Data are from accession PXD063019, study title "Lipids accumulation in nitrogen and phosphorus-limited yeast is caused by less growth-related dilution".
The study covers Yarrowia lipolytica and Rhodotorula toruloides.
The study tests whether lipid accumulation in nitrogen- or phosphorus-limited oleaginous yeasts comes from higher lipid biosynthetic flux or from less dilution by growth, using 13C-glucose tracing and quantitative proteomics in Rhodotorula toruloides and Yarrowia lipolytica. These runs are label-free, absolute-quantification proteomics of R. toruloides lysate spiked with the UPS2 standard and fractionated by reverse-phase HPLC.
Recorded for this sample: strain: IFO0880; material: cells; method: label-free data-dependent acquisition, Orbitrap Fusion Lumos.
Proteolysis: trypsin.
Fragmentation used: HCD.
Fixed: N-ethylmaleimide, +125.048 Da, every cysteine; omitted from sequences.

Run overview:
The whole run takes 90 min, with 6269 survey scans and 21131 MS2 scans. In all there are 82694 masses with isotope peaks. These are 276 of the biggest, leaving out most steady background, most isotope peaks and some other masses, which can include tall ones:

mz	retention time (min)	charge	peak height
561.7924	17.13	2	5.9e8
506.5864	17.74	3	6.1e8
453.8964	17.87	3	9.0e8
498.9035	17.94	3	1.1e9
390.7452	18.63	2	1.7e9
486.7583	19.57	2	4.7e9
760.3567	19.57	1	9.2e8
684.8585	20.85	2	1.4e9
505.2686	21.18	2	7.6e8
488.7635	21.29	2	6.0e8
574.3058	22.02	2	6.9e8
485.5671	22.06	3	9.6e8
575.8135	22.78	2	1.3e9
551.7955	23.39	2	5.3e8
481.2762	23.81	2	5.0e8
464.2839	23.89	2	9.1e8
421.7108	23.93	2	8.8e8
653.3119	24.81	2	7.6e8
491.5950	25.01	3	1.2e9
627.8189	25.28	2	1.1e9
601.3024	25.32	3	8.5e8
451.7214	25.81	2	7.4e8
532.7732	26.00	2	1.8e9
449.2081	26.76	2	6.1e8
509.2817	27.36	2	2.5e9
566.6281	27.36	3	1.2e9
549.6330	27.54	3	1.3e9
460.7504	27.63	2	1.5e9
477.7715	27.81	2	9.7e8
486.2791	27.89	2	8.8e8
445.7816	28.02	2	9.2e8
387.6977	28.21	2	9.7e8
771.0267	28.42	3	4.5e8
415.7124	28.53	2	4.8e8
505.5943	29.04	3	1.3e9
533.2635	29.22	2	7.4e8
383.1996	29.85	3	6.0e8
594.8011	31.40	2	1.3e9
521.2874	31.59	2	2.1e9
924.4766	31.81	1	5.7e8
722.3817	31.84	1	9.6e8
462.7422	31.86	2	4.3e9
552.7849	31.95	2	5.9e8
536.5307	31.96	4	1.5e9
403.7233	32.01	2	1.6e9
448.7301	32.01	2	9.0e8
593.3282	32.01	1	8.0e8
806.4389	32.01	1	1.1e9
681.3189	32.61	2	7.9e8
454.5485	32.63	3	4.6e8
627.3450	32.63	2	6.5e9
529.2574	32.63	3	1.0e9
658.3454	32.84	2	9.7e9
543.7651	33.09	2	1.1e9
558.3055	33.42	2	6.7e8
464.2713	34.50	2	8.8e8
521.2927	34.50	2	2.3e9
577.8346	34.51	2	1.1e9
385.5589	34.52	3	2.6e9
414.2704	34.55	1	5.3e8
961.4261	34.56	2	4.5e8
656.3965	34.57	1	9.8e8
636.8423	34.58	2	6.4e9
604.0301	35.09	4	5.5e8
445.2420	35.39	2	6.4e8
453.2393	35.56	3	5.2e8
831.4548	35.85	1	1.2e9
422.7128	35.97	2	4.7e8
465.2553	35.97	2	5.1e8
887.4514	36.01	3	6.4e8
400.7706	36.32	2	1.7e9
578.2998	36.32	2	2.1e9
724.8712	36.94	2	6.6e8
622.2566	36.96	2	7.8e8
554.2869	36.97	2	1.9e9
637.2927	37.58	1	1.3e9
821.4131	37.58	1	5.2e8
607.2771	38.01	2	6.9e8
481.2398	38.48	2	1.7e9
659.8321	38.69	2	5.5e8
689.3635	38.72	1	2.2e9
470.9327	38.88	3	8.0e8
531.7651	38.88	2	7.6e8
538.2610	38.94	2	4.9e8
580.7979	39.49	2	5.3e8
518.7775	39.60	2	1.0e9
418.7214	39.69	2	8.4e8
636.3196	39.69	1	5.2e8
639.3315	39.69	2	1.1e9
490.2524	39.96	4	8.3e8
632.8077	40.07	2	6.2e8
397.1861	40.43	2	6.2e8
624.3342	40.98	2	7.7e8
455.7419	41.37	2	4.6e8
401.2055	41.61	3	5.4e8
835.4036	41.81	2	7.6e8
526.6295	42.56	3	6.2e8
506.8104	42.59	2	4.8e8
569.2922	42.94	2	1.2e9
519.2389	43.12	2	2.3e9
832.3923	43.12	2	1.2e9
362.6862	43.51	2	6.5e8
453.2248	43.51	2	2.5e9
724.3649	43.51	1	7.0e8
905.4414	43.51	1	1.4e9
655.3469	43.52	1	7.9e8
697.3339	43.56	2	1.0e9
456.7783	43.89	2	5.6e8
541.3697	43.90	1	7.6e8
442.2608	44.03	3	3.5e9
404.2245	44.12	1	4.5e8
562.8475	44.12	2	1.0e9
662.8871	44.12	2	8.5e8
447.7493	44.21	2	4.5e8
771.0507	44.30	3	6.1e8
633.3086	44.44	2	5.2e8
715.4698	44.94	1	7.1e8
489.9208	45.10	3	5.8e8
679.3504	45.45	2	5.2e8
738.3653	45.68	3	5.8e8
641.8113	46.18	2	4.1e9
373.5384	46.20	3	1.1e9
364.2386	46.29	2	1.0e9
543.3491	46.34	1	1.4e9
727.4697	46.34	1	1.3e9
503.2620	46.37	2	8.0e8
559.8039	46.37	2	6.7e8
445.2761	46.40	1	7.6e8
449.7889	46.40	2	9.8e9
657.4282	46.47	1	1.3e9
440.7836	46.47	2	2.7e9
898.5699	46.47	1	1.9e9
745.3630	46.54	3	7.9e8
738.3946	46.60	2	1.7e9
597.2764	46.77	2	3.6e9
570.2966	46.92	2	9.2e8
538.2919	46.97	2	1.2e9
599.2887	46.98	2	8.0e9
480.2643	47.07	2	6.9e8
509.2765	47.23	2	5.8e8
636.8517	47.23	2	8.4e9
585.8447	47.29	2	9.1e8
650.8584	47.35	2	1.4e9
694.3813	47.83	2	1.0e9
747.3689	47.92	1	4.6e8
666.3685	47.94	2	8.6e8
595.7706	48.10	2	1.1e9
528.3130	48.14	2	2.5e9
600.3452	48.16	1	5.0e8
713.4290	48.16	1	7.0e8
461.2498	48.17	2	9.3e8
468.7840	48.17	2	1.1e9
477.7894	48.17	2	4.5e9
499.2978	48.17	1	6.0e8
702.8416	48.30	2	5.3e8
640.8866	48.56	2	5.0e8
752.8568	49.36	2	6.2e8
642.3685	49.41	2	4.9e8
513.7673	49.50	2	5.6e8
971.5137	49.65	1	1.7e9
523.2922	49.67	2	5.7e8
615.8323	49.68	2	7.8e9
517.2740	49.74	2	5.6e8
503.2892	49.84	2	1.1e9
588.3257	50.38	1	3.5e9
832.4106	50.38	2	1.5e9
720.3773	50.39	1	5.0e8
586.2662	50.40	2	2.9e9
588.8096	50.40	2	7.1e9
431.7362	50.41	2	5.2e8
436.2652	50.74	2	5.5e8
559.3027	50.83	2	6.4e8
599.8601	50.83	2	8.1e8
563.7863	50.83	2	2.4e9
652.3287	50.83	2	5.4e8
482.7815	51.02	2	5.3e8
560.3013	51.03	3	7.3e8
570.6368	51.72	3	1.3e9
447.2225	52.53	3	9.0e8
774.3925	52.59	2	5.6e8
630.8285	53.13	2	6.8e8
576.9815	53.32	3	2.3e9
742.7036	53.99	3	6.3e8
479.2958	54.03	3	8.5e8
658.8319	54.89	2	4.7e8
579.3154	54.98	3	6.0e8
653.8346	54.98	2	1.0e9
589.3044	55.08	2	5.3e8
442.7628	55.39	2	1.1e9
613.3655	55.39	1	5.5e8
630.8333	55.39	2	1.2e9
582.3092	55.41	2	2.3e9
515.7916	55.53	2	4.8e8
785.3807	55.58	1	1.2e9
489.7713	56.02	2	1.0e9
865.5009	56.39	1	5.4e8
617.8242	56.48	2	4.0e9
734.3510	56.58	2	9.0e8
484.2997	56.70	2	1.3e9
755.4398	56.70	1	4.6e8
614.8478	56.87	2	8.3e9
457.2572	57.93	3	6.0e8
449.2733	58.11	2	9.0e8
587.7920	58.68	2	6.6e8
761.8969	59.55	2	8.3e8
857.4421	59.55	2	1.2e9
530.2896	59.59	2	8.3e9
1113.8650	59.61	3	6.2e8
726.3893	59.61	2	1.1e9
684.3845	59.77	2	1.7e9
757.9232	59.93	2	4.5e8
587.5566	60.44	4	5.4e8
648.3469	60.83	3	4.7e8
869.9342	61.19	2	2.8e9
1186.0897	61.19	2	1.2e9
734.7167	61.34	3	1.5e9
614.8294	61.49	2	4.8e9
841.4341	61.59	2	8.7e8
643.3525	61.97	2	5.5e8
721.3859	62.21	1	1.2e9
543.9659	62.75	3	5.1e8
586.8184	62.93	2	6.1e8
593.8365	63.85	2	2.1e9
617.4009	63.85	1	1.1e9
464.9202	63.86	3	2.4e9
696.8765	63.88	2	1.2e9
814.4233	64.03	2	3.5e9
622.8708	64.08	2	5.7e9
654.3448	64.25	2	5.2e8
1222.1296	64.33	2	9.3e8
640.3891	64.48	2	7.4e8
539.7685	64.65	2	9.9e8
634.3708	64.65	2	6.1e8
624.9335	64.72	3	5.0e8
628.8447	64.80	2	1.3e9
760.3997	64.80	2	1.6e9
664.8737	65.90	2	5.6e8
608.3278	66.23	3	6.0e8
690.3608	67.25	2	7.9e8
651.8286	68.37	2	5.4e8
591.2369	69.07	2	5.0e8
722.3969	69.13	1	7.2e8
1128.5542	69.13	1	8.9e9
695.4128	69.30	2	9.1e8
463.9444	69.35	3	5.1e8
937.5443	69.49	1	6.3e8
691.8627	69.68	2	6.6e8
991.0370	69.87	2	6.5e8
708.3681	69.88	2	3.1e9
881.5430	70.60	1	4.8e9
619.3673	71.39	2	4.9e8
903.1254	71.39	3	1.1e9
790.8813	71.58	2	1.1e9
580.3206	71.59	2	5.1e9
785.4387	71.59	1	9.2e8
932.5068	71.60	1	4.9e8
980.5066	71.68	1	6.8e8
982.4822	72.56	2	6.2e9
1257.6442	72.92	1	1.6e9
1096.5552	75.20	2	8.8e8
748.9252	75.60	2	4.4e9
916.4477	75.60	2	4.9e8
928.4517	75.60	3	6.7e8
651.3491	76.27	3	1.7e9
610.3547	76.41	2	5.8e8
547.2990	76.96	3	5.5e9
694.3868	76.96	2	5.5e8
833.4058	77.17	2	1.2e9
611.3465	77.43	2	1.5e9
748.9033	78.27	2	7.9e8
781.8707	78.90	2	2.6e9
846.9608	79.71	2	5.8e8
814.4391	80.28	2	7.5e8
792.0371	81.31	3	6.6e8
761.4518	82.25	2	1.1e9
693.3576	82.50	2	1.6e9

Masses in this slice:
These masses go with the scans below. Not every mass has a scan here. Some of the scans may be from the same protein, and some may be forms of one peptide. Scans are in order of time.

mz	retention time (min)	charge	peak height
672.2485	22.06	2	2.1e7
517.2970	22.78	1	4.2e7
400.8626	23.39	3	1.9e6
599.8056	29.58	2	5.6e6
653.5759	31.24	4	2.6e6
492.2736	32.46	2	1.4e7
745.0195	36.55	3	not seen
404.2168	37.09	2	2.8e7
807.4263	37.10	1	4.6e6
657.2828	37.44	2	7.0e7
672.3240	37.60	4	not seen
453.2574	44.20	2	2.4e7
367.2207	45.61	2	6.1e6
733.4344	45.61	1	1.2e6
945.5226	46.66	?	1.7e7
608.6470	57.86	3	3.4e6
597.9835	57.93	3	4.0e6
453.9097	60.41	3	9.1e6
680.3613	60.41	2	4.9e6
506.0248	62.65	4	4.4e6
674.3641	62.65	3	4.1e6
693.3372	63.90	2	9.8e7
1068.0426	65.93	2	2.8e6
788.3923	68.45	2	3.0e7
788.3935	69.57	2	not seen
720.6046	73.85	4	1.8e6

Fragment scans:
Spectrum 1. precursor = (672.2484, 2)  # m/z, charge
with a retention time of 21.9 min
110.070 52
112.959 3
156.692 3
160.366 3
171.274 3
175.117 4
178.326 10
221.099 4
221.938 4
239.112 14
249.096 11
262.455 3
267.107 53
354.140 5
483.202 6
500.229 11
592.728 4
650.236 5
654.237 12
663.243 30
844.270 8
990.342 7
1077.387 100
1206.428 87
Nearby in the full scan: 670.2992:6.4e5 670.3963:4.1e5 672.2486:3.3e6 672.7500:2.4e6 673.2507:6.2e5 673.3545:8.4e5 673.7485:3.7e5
Annotation: no assignments
Matches: no reliable match

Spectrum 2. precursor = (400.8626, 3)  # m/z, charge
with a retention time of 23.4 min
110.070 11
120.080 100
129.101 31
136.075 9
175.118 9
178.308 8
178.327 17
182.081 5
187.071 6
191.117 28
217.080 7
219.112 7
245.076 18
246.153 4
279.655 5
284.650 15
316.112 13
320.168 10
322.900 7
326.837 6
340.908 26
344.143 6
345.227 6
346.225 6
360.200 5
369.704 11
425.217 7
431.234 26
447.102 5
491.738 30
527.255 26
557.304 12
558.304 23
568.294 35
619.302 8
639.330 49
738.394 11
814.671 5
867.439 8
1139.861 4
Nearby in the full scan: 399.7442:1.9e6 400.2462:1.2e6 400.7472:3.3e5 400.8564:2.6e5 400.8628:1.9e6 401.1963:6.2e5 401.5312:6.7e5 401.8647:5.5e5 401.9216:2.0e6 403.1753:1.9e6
Annotation:
Imm-H	110.070
Imm-F	120.080
y1	175.118
internal-AD	187.071
a2	191.117
internal-DE-CO	217.080
b2	219.112
internal-DE	245.076
y2	246.153
y5²⁺	284.650
internal-ADE	316.112
y6²⁺	320.168
internal-DEV	344.143
y3	360.200
y7²⁺	369.704
y8-H2O²⁺	425.217
y4	431.234
y9²⁺	491.738
y10²⁺	527.255
y5	568.294
y6	639.330
y7	738.394
y8	867.439
Matches:
- FADEVAHANAR: 99%
Source protein: BY PROTMAP: gi|472587306|gb|EMS24805.1| DUF625 domain protein [Rhodosporidium toruloides NP11] gi|647401233|emb|CDR47330.1| RHTO0S14e02234g1_1 [Rhodosporidium toruloides] (FGENESH: predicted gene_2.593, A0A0K3C9I4)

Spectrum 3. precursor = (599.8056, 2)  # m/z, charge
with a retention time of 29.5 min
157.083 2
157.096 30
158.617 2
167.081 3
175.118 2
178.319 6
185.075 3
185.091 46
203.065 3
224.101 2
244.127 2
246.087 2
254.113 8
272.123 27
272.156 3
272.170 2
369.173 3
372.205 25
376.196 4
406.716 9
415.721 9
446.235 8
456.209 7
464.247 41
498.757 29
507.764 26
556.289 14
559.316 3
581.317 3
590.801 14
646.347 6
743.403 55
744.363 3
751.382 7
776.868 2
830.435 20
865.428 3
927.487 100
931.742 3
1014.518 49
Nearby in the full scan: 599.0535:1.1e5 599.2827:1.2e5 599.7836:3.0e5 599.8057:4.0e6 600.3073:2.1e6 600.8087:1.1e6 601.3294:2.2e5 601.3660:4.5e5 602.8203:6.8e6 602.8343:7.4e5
Annotation:
a2	157.096
b2-H2O	167.081
y1	175.118
b2	185.091
a3	244.127
b3-H2O	254.113
b3	272.123
y2	272.170
b4	369.173
y7²⁺	372.205
y8-H2O²⁺	406.716
y8²⁺	415.721
y4	446.235
b5	456.209
y9²⁺	464.247
y10-H2O²⁺	498.757
y10²⁺	507.764
y11²⁺	556.289
y5	559.316
parent-H2O²⁺	590.801
y6	646.347
y7	743.403
y8	830.435
y9	927.487
y10	1014.518
Matches:
- SPSPSPSLSSPR: 99%
Source protein: BY PROTMAP: gi|472587306|gb|EMS24805.1| DUF625 domain protein [Rhodosporidium toruloides NP11] gi|647401233|emb|CDR47330.1| RHTO0S14e02234g1_1 [Rhodosporidium toruloides] (FGENESH: predicted gene_2.593, A0A0K3C9I4)

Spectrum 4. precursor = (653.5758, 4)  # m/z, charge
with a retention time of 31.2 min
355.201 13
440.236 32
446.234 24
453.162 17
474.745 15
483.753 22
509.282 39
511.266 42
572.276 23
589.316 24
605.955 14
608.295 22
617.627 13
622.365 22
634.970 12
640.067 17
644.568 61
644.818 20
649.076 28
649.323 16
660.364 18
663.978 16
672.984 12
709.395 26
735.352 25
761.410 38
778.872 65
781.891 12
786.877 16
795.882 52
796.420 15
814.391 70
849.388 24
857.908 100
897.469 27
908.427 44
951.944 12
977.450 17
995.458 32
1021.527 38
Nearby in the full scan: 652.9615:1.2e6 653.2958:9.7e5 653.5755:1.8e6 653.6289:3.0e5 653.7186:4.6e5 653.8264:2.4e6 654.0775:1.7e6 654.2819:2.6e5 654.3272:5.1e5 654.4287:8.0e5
Annotation:
b7²⁺	355.201
b9-H2O²⁺	440.236
y4	446.234
b10-H2O²⁺	483.753
b5	509.282
y9²⁺	511.266
y16³⁺	572.276
y17³⁺	605.955
b18³⁺	617.627
b6	622.365
y18³⁺	634.970
parent-H2O⁴⁺	649.076
parent-NH3⁴⁺	649.323
y6	660.364
y19³⁺	663.978
b7	709.395
y13²⁺	735.352
y7	761.410
y14²⁺	778.872
b16-H2O²⁺	786.877
b16²⁺	795.882
b8	796.420
y15²⁺	814.391
y16-NH3²⁺	849.388
y16²⁺	857.908
b9	897.469
y17²⁺	908.427
y18²⁺	951.944
y19²⁺	995.458
y9	1021.527
Matches:
- RPPSALSSTSASSHSHPYTTLSSPR: 99%
Source protein: BY PROTMAP: gi|647401139|emb|CDR47172.1| RHTO0S14e00188g1_1 [Rhodosporidium toruloides] (FGENESH: predicted gene_2.506, A0A0K3CE67)

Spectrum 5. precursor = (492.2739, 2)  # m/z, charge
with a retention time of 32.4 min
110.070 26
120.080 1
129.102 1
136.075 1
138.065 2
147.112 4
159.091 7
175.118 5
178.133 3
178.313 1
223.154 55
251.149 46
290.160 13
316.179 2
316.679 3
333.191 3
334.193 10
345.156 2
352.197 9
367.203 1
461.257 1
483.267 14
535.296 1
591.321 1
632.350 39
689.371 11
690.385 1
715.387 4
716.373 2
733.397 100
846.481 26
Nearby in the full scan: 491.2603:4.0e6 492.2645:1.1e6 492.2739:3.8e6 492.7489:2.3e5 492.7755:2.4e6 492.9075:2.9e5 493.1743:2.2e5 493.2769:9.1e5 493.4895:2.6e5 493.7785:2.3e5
Annotation:
Imm-H	110.070
Imm-F	120.080
y1	175.118
a2	223.154
b2	251.149
y6²⁺	316.679
b3	352.197
y7²⁺	367.203
parent-H2O²⁺	483.267
y5	535.296
b6	591.321
y6	632.350
y7-H2O	715.387
y7-NH3	716.373
y7	733.397
y8	846.481
Matches:
- HITPAAFAR: 99%
Source protein: FGENESH: predicted gene_12.163 protein (FGENESH: predicted gene_12.163, A0A0K3CN73)

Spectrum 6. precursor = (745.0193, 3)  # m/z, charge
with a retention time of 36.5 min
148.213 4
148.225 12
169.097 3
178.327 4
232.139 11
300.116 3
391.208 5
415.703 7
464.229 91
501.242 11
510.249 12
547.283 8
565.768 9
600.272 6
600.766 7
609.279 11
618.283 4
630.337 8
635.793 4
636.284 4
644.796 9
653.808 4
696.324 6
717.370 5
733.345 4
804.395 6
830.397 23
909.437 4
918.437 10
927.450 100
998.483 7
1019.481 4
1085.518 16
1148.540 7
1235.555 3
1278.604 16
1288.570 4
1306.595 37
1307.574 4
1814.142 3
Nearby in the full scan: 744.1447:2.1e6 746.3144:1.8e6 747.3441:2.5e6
Annotation:
internal-PA	169.097
y2	232.139
b3	391.208
y8²⁺	415.703
y9²⁺	464.229
b10-H2O²⁺	501.242
b10²⁺	510.249
y5	547.283
b11-H2O²⁺	565.768
b12-H2O²⁺	609.279
b12²⁺	618.283
b6	630.337
b13-H2O²⁺	644.796
b13²⁺	653.808
b7	717.370
y7	733.345
b8	804.395
y8	830.397
y9-H2O	909.437
b9	918.437
y9	927.450
y10	998.483
b10	1019.481
y11	1085.518
b11	1148.540
b12	1235.555
a13	1278.604
b13-H2O	1288.570
b13	1306.595
Matches:
- SFRPAASSNTESAPPADSLDGR: 99%
Source protein: RNA methyltransferase (FGENESH: predicted gene_5.135, A0A0K3CAE9)

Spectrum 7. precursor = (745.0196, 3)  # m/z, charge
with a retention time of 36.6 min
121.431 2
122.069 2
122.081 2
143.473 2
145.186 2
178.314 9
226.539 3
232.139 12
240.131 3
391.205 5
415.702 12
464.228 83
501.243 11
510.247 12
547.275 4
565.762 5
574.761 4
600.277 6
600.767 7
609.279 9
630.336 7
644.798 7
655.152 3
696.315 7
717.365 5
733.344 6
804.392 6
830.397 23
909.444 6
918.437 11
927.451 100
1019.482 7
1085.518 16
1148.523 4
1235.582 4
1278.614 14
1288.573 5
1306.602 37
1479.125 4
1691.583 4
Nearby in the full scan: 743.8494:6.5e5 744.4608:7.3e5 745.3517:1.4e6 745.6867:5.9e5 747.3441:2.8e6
The same precursor as scan 6 and at about the same time. Recurring here: that scan's y2, y5, y7, y8, y8²⁺, y9, y9²⁺ and y11.
Annotation:
y2	232.139
b3	391.205
y8²⁺	415.702
y9²⁺	464.228
b10-H2O²⁺	501.243
b10²⁺	510.247
y5	547.275
b11-H2O²⁺	565.762
b11²⁺	574.761
b12-H2O²⁺	609.279
b6	630.336
b13-H2O²⁺	644.798
b7	717.365
y7	733.344
b8	804.392
y8	830.397
y9-H2O	909.444
b9	918.437
y9	927.451
b10	1019.482
y11	1085.518
b11	1148.523
b12	1235.582
b13-H2O	1288.573
b13	1306.602
Matches:
- SFRPAASSNTESAPPADSLDGR: 99%
Source protein: RNA methyltransferase (FGENESH: predicted gene_5.135, A0A0K3CAE9)

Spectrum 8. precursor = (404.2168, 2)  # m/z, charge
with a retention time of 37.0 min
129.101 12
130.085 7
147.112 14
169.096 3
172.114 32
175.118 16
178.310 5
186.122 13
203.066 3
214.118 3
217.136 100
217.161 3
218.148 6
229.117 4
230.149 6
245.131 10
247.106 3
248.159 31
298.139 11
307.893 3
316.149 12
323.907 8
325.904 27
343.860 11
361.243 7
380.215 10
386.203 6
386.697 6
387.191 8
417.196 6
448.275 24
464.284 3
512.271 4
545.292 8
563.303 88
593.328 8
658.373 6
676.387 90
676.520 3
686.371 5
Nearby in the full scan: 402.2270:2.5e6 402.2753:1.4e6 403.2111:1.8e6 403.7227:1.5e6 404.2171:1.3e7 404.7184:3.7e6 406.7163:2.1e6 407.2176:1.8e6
Annotation:
y1-H2O	129.101
y1-NH3	130.085
y1	147.112
internal-DS	203.066
a2	217.136
internal-LD	229.117
y2-H2O	230.149
b2	245.131
y2	248.159
internal-LDS-H2O	298.139
internal-LDS	316.149
y3	361.243
internal-DSLT	417.196
y4	448.275
y5-H2O	545.292
y5	563.303
y6-H2O	658.373
y6	676.387
Matches:
- MLDSLTK: 99%
Source protein: Phosphatidylserine decarboxylase proenzyme 2 (PSD2, A0A2S9ZWU2)

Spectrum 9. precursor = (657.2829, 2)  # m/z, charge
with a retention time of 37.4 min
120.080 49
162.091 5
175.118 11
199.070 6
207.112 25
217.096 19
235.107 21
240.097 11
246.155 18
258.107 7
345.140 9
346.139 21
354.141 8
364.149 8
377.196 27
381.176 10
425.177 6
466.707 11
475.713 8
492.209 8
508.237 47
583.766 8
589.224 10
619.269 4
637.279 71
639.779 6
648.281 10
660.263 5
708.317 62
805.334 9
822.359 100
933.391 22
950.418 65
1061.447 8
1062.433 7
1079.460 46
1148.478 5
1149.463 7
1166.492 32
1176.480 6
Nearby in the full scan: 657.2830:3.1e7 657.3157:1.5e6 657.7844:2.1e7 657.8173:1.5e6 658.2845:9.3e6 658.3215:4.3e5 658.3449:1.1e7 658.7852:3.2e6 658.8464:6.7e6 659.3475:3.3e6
Annotation:
Imm-F	120.080
y1	175.118
a2	207.112
b2-H2O	217.096
b2	235.107
internal-EQ-H2O	240.097
y2	246.155
internal-EQ	258.107
internal-SEQ	345.140
b3-H2O	346.139
b3	364.149
y3	377.196
y8-H2O²⁺	466.707
y8²⁺	475.713
b4	492.209
y4	508.237
b5-NH3	589.224
y5-H2O	619.269
y5	637.279
parent-H2O²⁺	648.281
b6-NH3	660.263
y6	708.317
y7-NH3	805.334
y7	822.359
y8-NH3	933.391
y8	950.418
y9-H2O	1061.447
y9-NH3	1062.433
y9	1079.460
y10-H2O	1148.478
y10-NH3	1149.463
y10	1166.492
Matches:
- FSEQNAEMMAR: 99%
Source protein: Mitochondrial import inner membrane translocase subunit (FGENESH: predicted gene_11.335, A0A061B2H9)

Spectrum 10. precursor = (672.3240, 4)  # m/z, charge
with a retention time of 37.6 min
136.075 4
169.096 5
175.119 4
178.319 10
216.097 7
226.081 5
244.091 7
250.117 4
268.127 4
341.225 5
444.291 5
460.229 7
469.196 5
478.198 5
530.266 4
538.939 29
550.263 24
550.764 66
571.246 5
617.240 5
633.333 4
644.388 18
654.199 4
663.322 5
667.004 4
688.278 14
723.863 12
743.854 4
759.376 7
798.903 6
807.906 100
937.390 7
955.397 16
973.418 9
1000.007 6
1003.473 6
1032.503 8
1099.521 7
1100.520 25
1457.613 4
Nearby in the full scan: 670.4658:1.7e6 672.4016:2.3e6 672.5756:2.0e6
Annotation:
internal-AP	169.096
y15³⁺	538.939
b6	617.240
y19³⁺	667.004
b7	688.278
y13²⁺	723.863
y14²⁺	759.376
y15-H2O²⁺	798.903
y15²⁺	807.906
b10-H2O	955.397
b10	973.418
y19²⁺	1000.007
y9	1032.503
Matches:
- PSSTDEAPSTVPAATELSTSSTHERK: 90%
Source protein: BY PROTMAP: gi|472587306|gb|EMS24805.1| DUF625 domain protein [Rhodosporidium toruloides NP11] gi|647401233|emb|CDR47330.1| RHTO0S14e02234g1_1 [Rhodosporidium toruloides] (FGENESH: predicted gene_2.593, A0A0K3C9I4)

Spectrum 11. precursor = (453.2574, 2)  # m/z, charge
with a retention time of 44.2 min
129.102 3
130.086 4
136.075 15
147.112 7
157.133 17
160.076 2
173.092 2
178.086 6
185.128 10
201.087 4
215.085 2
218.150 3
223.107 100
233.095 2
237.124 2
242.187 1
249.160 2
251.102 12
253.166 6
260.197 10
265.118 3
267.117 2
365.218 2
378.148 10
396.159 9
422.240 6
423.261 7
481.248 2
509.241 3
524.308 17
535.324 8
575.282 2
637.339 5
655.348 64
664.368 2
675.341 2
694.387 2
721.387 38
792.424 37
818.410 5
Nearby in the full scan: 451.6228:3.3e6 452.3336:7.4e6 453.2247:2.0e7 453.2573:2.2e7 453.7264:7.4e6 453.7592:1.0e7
Annotation:
y1-H2O	129.102
y1-NH3	130.086
y1	147.112
a2	157.133
b2	185.128
y2	218.150
y3	365.218
y4	422.240
y5	535.324
y6	664.368
y7	721.387
y8	792.424
Matches:
- IAGELGFAK: 99%
Source protein: RNA methyltransferase (FGENESH: predicted gene_5.135, A0A0K3CAE9)

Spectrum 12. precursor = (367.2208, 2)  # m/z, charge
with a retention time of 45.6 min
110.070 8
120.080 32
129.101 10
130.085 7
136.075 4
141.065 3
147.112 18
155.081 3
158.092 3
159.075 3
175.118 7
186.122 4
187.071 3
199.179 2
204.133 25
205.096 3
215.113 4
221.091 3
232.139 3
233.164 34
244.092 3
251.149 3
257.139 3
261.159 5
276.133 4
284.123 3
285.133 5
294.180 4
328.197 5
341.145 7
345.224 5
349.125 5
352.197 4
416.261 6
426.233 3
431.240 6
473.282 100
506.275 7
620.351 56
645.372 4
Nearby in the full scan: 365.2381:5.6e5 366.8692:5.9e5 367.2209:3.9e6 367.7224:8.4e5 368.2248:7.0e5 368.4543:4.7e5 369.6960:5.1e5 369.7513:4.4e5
Annotation:
Imm-F	120.080
y1-NH3	158.092
y1	175.118
internal-FG	205.096
y2-NH3	215.113
y2	232.139
a2	233.164
b2	261.159
internal-FGA	276.133
y3-NH3	328.197
y3	345.224
y4	416.261
y5	473.282
y6	620.351
Matches:
- IFGALGR: 99%
Source protein: Phosphatidylserine decarboxylase proenzyme 2 (PSD2, A0A2S9ZWU2)

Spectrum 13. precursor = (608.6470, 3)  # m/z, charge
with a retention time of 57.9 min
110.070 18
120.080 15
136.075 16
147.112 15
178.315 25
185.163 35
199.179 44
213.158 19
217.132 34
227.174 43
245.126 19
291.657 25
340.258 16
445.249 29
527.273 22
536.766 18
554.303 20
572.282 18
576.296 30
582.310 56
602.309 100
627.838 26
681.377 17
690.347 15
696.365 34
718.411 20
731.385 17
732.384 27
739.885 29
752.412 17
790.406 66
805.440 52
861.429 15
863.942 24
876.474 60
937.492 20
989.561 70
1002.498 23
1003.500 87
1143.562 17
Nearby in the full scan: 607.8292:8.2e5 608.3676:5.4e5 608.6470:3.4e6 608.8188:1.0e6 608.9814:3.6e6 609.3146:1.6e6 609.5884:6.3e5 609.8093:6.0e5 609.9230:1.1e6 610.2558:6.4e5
Annotation:
Imm-H	110.070
Imm-F	120.080
a2	217.132
b2	245.126
y5²⁺	291.657
y4	445.249
y15³⁺	527.273
b10²⁺	536.766
y11²⁺	554.303
b11²⁺	572.282
y16³⁺	576.296
y5	582.310
y12²⁺	627.838
y6	681.377
b13²⁺	690.347
y13²⁺	696.365
y14²⁺	739.885
y7	752.412
y15²⁺	790.406
y16²⁺	863.942
y9	937.492
b11	1143.562
Matches:
- PFTSHFGIGQAVHAAQR: 99%
Source protein: BY PROTMAP: gi|472580496|gb|EMS18292.1| metallo-beta-lactamase domain containing protein [Rhodosporidium toruloides NP11] gi|647402276|emb|CDR48558.1| RHTO0S18e02762g1_1 [Rhodosporidium toruloides] (FGENESH: predicted gene_4.25, A0A0K3CBY7)

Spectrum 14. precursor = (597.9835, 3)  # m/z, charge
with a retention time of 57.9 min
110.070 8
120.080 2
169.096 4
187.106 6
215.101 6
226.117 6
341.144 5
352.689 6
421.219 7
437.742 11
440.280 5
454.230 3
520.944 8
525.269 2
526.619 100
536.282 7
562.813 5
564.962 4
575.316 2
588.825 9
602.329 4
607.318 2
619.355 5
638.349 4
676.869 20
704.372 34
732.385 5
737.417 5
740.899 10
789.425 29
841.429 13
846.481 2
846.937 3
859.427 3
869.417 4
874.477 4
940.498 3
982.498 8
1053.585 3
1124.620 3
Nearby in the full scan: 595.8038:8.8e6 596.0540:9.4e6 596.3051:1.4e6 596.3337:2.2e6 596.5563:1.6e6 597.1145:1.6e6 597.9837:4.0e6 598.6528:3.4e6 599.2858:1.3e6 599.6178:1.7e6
Annotation:
Imm-H	110.070
internal-PA	169.096
a2	187.106
b2	215.101
internal-PQ	226.117
internal-DPQ	341.144
y6²⁺	352.689
y7²⁺	421.219
internal-PQDL	454.230
internal-PQDLA	525.269
y14³⁺	526.619
y4	536.282
y10²⁺	562.813
y15³⁺	564.962
y5	607.318
y11²⁺	619.355
internal-PQDLAL	638.349
y12²⁺	676.869
y6	704.372
y13-NH3²⁺	732.385
y13²⁺	740.899
y14²⁺	789.425
y7	841.429
y15²⁺	846.937
y8	940.498
y9	1053.585
y10	1124.620
Matches:
- VDPQDLALVHPAPTYR: 99%
Source protein: F-box domain-containing protein (FGENESH: predicted gene_6.391, A0A0K3CF76)

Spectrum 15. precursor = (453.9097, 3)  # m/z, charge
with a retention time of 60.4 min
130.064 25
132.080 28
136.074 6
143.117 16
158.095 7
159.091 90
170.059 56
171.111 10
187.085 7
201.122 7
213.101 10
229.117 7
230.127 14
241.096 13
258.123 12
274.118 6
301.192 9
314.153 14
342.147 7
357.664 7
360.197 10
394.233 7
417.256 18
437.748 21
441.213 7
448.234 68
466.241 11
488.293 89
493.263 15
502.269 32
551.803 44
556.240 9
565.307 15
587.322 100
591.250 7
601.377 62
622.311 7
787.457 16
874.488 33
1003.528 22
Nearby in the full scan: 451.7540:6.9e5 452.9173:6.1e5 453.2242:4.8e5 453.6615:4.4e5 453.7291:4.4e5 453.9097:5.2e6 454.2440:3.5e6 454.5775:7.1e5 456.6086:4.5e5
Annotation:
internal-AV-CO	143.117
Imm-W	159.091
internal-AV	171.111
internal-VE-CO	201.122
internal-VE	229.117
a2	230.127
b2	258.123
internal-SW	274.118
y5²⁺	301.192
y6²⁺	394.233
y3	417.256
y7²⁺	437.748
parent-NH3³⁺	448.234
y4	488.293
y8-H2O²⁺	493.263
y8²⁺	502.269
y9²⁺	551.803
y10²⁺	587.322
y5	601.377
y6	787.457
y7	874.488
y8	1003.528
Matches:
- WAVESWLANRK: 99%
Source protein: BY PROTMAP: gi|472580496|gb|EMS18292.1| metallo-beta-lactamase domain containing protein [Rhodosporidium toruloides NP11] gi|647402276|emb|CDR48558.1| RHTO0S18e02762g1_1 [Rhodosporidium toruloides] (FGENESH: predicted gene_4.25, A0A0K3CBY7)

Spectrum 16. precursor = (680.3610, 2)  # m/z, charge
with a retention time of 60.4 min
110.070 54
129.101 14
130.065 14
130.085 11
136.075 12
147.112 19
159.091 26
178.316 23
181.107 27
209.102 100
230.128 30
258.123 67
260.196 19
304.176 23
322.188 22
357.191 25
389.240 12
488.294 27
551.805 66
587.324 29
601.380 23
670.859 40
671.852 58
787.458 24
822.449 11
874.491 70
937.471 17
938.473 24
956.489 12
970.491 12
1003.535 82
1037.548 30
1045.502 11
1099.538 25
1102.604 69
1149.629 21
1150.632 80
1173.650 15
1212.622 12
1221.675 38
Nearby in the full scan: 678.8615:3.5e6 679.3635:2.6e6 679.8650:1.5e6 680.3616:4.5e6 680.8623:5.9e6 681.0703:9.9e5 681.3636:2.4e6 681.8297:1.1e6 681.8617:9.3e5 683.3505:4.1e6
Same neutral mass as scan 15, at another charge and at about the same time. The peaks in common include scan 15's b2, y4, y5, y6, y7, y8, y9²⁺ and y10²⁺.
Annotation:
y1-H2O	129.101
y1-NH3	130.085
y1	147.112
Imm-W	159.091
a2	230.128
b2	258.123
b3	357.191
y4	488.294
y9²⁺	551.805
y10²⁺	587.324
y5	601.380
parent-NH3²⁺	671.852
y6	787.458
y7	874.491
y8	1003.535
y9	1102.604
y10	1173.650
Matches:
- WAVESWLANRK: 99%
Source protein: BY PROTMAP: gi|472580496|gb|EMS18292.1| metallo-beta-lactamase domain containing protein [Rhodosporidium toruloides NP11] gi|647402276|emb|CDR48558.1| RHTO0S18e02762g1_1 [Rhodosporidium toruloides] (FGENESH: predicted gene_4.25, A0A0K3CBY7)

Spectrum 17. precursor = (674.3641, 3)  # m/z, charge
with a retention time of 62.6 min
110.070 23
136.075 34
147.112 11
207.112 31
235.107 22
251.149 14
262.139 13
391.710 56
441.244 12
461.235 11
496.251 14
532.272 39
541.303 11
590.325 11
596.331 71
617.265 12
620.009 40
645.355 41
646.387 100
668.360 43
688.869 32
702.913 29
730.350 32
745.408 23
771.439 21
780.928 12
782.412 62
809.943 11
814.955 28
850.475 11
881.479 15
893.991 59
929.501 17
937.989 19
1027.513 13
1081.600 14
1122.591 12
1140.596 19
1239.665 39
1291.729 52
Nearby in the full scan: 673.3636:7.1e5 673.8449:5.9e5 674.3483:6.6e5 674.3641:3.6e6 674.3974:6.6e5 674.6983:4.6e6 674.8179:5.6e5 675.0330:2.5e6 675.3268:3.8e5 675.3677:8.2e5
Annotation:
Imm-H	110.070
Imm-Y	136.075
y1	147.112
a2	207.112
b2	235.107
internal-HL	251.149
y2	262.139
y7²⁺	391.710
y8²⁺	441.244
y4	461.235
y5	532.272
y10²⁺	541.303
y17³⁺	596.331
b6	617.265
y18³⁺	620.009
y6	645.355
parent-H2O³⁺	668.360
b13²⁺	688.869
y13²⁺	702.913
b7	730.350
b14²⁺	745.408
y14²⁺	771.439
b15²⁺	780.928
y7	782.412
y15²⁺	814.955
y16²⁺	850.475
y8	881.479
y17²⁺	893.991
y18²⁺	929.501
b18²⁺	937.989
b10	1027.513
y10	1081.600
b11-H2O	1122.591
b11	1140.596
b12	1239.665
y12	1291.729
Matches:
- YASASHLPISLVHLAAQDK: 99%
Source protein: FGENESH: predicted gene_10.87 protein (FGENESH: predicted gene_10.87, A0A0K3CIB9)

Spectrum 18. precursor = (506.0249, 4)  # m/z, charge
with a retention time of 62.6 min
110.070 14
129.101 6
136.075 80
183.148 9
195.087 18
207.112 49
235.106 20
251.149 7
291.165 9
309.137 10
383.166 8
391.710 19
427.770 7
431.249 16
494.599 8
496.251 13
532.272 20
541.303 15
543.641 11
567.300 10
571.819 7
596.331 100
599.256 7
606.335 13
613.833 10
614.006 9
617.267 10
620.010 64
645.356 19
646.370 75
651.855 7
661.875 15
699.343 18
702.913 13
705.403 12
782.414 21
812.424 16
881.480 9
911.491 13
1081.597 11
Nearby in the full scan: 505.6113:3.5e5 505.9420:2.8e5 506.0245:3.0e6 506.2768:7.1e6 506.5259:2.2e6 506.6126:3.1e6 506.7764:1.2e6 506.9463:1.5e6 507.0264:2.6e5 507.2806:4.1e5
The same neutral mass as scan 17, at another charge and at about the same time. Shared peaks include scan 17's y7, y7²⁺, y8, y10, y10²⁺, y13²⁺, y17³⁺ and y18³⁺.
Annotation:
Imm-H	110.070
y1-H2O	129.101
Imm-Y	136.075
a2	207.112
b2	235.106
internal-HL	251.149
b6²⁺	309.137
internal-SASH	383.166
y7²⁺	391.710
y12³⁺	431.249
y5	532.272
y10²⁺	541.303
y15³⁺	543.641
y17³⁺	596.331
b6-H2O	599.256
b6	617.267
y18³⁺	620.010
y6	645.356
y12²⁺	646.370
y13²⁺	702.913
y7	782.414
y8	881.480
y10	1081.597
Matches:
- YASASHLPISLVHLAAQDK: 99%
Source protein: FGENESH: predicted gene_10.87 protein (FGENESH: predicted gene_10.87, A0A0K3CIB9)
Apparently also in the isolation window: GHVNVVVIGHVDSGK (3+, m/z 506.28): b2 195.087, y3 291.165, b6 606.335, y7 699.343, b7 705.403, y8 812.424, y9 911.491

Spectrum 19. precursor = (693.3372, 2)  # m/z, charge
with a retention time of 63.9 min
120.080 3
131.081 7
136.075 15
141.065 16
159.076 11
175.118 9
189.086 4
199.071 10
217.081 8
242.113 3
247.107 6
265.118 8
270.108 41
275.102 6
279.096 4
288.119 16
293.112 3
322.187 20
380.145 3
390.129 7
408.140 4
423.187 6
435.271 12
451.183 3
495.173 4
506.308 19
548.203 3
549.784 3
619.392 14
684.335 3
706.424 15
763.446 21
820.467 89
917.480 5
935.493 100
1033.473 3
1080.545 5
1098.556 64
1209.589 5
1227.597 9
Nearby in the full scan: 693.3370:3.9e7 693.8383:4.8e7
Annotation:
Imm-F	120.080
a2	131.081
Imm-Y	136.075
b2-H2O	141.065
b2	159.076
y1	175.118
internal-SE-CO	189.086
internal-SE-H2O	199.071
internal-SE	217.081
internal-EY-CO	265.118
b3-H2O	270.108
internal-EY-H2O	275.102
internal-YD	279.096
b3	288.119
internal-EY	293.112
y2	322.187
internal-SEY	380.145
internal-EYD-H2O	390.129
internal-EYD	408.140
a4	423.187
y3	435.271
b4	451.183
internal-SEYD	495.173
y4	506.308
b5-H2O	548.203
y10²⁺	549.784
y5	619.392
parent-H2O²⁺	684.335
y6	706.424
y7	763.446
y8	820.467
y9-H2O	917.480
y9	935.493
y10-H2O	1080.545
y10	1098.556
y11-H2O	1209.589
y11	1227.597
Matches:
- ASEYDGGSLAIFR: 99%
Source protein: Phosphatidylserine decarboxylase proenzyme 2 (PSD2, A0A2S9ZWU2)

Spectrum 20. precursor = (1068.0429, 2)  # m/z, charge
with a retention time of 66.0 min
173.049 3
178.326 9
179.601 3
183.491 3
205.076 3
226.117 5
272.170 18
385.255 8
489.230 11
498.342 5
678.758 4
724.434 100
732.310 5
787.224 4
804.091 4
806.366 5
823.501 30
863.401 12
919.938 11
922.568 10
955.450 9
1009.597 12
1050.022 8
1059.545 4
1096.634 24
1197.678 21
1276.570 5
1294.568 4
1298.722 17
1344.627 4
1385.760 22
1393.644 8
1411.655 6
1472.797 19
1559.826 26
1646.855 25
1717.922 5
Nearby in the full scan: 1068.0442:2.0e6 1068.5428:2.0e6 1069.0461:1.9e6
Annotation:
y2	272.170
y3	385.255
b5	489.230
y4	498.342
y6	724.434
b8-H2O	732.310
y7	823.501
y8	922.568
y9	1009.597
parent-NH3²⁺	1059.545
y10	1096.634
y11	1197.678
b14-H2O	1294.568
y12	1298.722
y13	1385.760
b15-H2O	1393.644
b15	1411.655
y14	1472.797
y15	1559.826
y16	1646.855
Matches:
- TTTNASSSSTTSSVVPELLPR: 99%
Source protein: CUE domain-containing protein (FGENESH: predicted gene_7.246, A0A0K3CHN6)

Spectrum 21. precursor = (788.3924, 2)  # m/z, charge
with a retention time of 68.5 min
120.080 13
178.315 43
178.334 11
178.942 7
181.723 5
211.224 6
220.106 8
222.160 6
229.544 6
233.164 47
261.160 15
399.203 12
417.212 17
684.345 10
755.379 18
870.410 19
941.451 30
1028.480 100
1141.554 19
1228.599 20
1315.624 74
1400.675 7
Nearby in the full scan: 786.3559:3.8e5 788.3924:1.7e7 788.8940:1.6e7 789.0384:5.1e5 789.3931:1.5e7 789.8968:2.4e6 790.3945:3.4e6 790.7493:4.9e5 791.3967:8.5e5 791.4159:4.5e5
Annotation:
Imm-F	120.080
a2	233.164
b2	261.160
b4-H2O	417.212
y5	684.345
y6	755.379
y7	870.410
y8	941.451
y9	1028.480
y10	1141.554
y11	1228.599
y12	1315.624
Matches:
- FISSISADAFQYAR: 99%
Source protein: Transcription initiation factor TFIID subunit 10 (FGENESH: predicted gene_1.245, A0A0K3C483)

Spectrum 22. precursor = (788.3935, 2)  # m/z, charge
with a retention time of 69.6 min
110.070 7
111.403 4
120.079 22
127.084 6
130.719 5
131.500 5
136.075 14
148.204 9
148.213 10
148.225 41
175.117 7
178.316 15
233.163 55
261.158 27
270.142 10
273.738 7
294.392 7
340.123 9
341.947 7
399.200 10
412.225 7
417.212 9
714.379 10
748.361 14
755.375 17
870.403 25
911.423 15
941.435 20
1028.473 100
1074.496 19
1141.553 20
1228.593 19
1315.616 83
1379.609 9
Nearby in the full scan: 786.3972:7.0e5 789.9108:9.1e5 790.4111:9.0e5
The same precursor as scan 21. Recurring here: scan 21's b2, y6, y7, y8, y9, y10, y11 and y12.
Annotation:
Imm-F	120.079
Imm-Y	136.075
y1	175.117
a2	233.163
b2	261.158
b4-H2O	417.212
y6	755.375
y7	870.403
y8	941.435
y9	1028.473
y10	1141.553
y11	1228.593
y12	1315.616
Matches:
- FISSISADAFQYAR: 99%
Source protein: Transcription initiation factor TFIID subunit 10 (FGENESH: predicted gene_1.245, A0A0K3C483)

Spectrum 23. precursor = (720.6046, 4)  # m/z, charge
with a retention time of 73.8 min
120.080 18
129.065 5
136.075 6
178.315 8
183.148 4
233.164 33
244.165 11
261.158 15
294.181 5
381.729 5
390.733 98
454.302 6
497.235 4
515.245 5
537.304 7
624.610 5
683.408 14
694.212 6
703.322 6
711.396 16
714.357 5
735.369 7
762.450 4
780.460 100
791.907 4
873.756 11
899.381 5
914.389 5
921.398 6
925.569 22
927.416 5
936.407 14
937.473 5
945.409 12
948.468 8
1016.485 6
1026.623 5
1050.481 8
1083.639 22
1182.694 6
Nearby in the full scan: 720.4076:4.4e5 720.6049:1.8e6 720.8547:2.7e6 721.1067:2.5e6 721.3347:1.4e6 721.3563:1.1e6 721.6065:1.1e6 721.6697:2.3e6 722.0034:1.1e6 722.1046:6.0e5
Annotation: no assignments
Matches: no peptide assigned
Several fragments fit a peptide of similar m/z: GAEVGTPVLLELGGK (2+, m/z 720.41): b2 129.065, y3 261.158, b6 515.245, y9 925.569, y10 1026.623, y11 1083.639

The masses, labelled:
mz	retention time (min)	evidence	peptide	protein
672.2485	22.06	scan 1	unassigned	-
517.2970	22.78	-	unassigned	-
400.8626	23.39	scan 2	FADEVAHANAR	BY PROTMAP: gi|472587306|gb|EMS24805.1| DUF625 domain protein [Rhodosporidium toruloides NP11] gi|647401233|emb|CDR47330.1| RHTO0S14e02234g1_1 [Rhodosporidium toruloides] (A0A0K3C9I4)
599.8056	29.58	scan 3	SPSPSPSLSSPR	BY PROTMAP: gi|472587306|gb|EMS24805.1| DUF625 domain protein [Rhodosporidium toruloides NP11] gi|647401233|emb|CDR47330.1| RHTO0S14e02234g1_1 [Rhodosporidium toruloides] (A0A0K3C9I4)
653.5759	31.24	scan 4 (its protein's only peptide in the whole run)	RPPSALSSTSASSHSHPYTTLSSPR	BY PROTMAP: gi|647401139|emb|CDR47172.1| RHTO0S14e00188g1_1 [Rhodosporidium toruloides] (A0A0K3CE67) (rests on one peptide)
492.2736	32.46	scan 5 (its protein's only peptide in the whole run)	HITPAAFAR	FGENESH: predicted gene_12.163 protein (A0A0K3CN73) (rests on one peptide)
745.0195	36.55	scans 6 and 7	SFRPAASSNTESAPPADSLDGR	RNA methyltransferase (A0A0K3CAE9)
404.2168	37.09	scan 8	MLDSLTK	PSD2
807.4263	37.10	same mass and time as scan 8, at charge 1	MLDSLTK	PSD2
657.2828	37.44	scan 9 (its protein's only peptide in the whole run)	FSEQNAEMMAR	Mitochondrial import inner membrane translocase subunit (A0A061B2H9) (rests on one peptide)
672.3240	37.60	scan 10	PSSTDEAPSTVPAATELSTSSTHERK	BY PROTMAP: gi|472587306|gb|EMS24805.1| DUF625 domain protein [Rhodosporidium toruloides NP11] gi|647401233|emb|CDR47330.1| RHTO0S14e02234g1_1 [Rhodosporidium toruloides] (A0A0K3C9I4)
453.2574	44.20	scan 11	IAGELGFAK	RNA methyltransferase (A0A0K3CAE9)
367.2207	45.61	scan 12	IFGALGR	PSD2
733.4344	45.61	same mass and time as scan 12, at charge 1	IFGALGR	PSD2
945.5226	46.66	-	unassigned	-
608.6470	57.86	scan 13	PFTSHFGIGQAVHAAQR	BY PROTMAP: gi|472580496|gb|EMS18292.1| metallo-beta-lactamase domain containing protein [Rhodosporidium toruloides NP11] gi|647402276|emb|CDR48558.1| RHTO0S18e02762g1_1 [Rhodosporidium toruloides] (A0A0K3CBY7)
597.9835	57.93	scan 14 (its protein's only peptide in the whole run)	VDPQDLALVHPAPTYR	F-box domain-containing protein (A0A0K3CF76) (rests on one peptide)
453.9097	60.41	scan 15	WAVESWLANRK	BY PROTMAP: gi|472580496|gb|EMS18292.1| metallo-beta-lactamase domain containing protein [Rhodosporidium toruloides NP11] gi|647402276|emb|CDR48558.1| RHTO0S18e02762g1_1 [Rhodosporidium toruloides] (A0A0K3CBY7)
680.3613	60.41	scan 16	WAVESWLANRK	BY PROTMAP: gi|472580496|gb|EMS18292.1| metallo-beta-lactamase domain containing protein [Rhodosporidium toruloides NP11] gi|647402276|emb|CDR48558.1| RHTO0S18e02762g1_1 [Rhodosporidium toruloides] (A0A0K3CBY7)
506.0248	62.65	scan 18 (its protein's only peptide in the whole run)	YASASHLPISLVHLAAQDK	FGENESH: predicted gene_10.87 protein (A0A0K3CIB9) (rests on one peptide)
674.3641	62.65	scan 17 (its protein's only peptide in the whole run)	YASASHLPISLVHLAAQDK	FGENESH: predicted gene_10.87 protein (A0A0K3CIB9) (rests on one peptide)
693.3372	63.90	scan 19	ASEYDGGSLAIFR	PSD2
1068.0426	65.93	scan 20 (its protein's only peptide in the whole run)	TTTNASSSSTTSSVVPELLPR	CUE domain-containing protein (A0A0K3CHN6) (rests on one peptide)
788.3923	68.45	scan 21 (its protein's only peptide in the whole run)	FISSISADAFQYAR	Transcription initiation factor TFIID subunit 10 (A0A0K3C483) (rests on one peptide)
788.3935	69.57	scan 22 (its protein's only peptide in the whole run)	FISSISADAFQYAR	Transcription initiation factor TFIID subunit 10 (A0A0K3C483) (rests on one peptide)
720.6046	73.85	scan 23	unassigned	-

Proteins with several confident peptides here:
- Scans 2, 3 and 10: 3 peptides of BY PROTMAP: gi|472587306|gb|EMS24805.1| DUF625 domain protein [Rhodosporidium toruloides NP11] gi|647401233|emb|CDR47330.1| RHTO0S14e02234g1_1 [Rhodosporidium toruloides] (FGENESH: predicted gene_2.593, A0A0K3C9I4). These scans cover residues 389-400, 638-663 and 707-717 of its 1395 residues.
- Scans 6, 7 and 11: 2 peptides of RNA methyltransferase (FGENESH: predicted gene_5.135, A0A0K3CAE9). These scans cover residues 54-75 and 128-136 of its 269 residues.
- Scans 8, 12 and 19: 3 peptides of Phosphatidylserine decarboxylase proenzyme 2 (PSD2, A0A2S9ZWU2). These scans cover residues 259-265, 993-999 and 1103-1115 of its 1253 residues.
- Scans 13, 15 and 16: 2 peptides of BY PROTMAP: gi|472580496|gb|EMS18292.1| metallo-beta-lactamase domain containing protein [Rhodosporidium toruloides NP11] gi|647402276|emb|CDR48558.1| RHTO0S18e02762g1_1 [Rhodosporidium toruloides] (FGENESH: predicted gene_4.25, A0A0K3CBY7). These scans cover residues 269-285 and 346-356 of its 396 residues.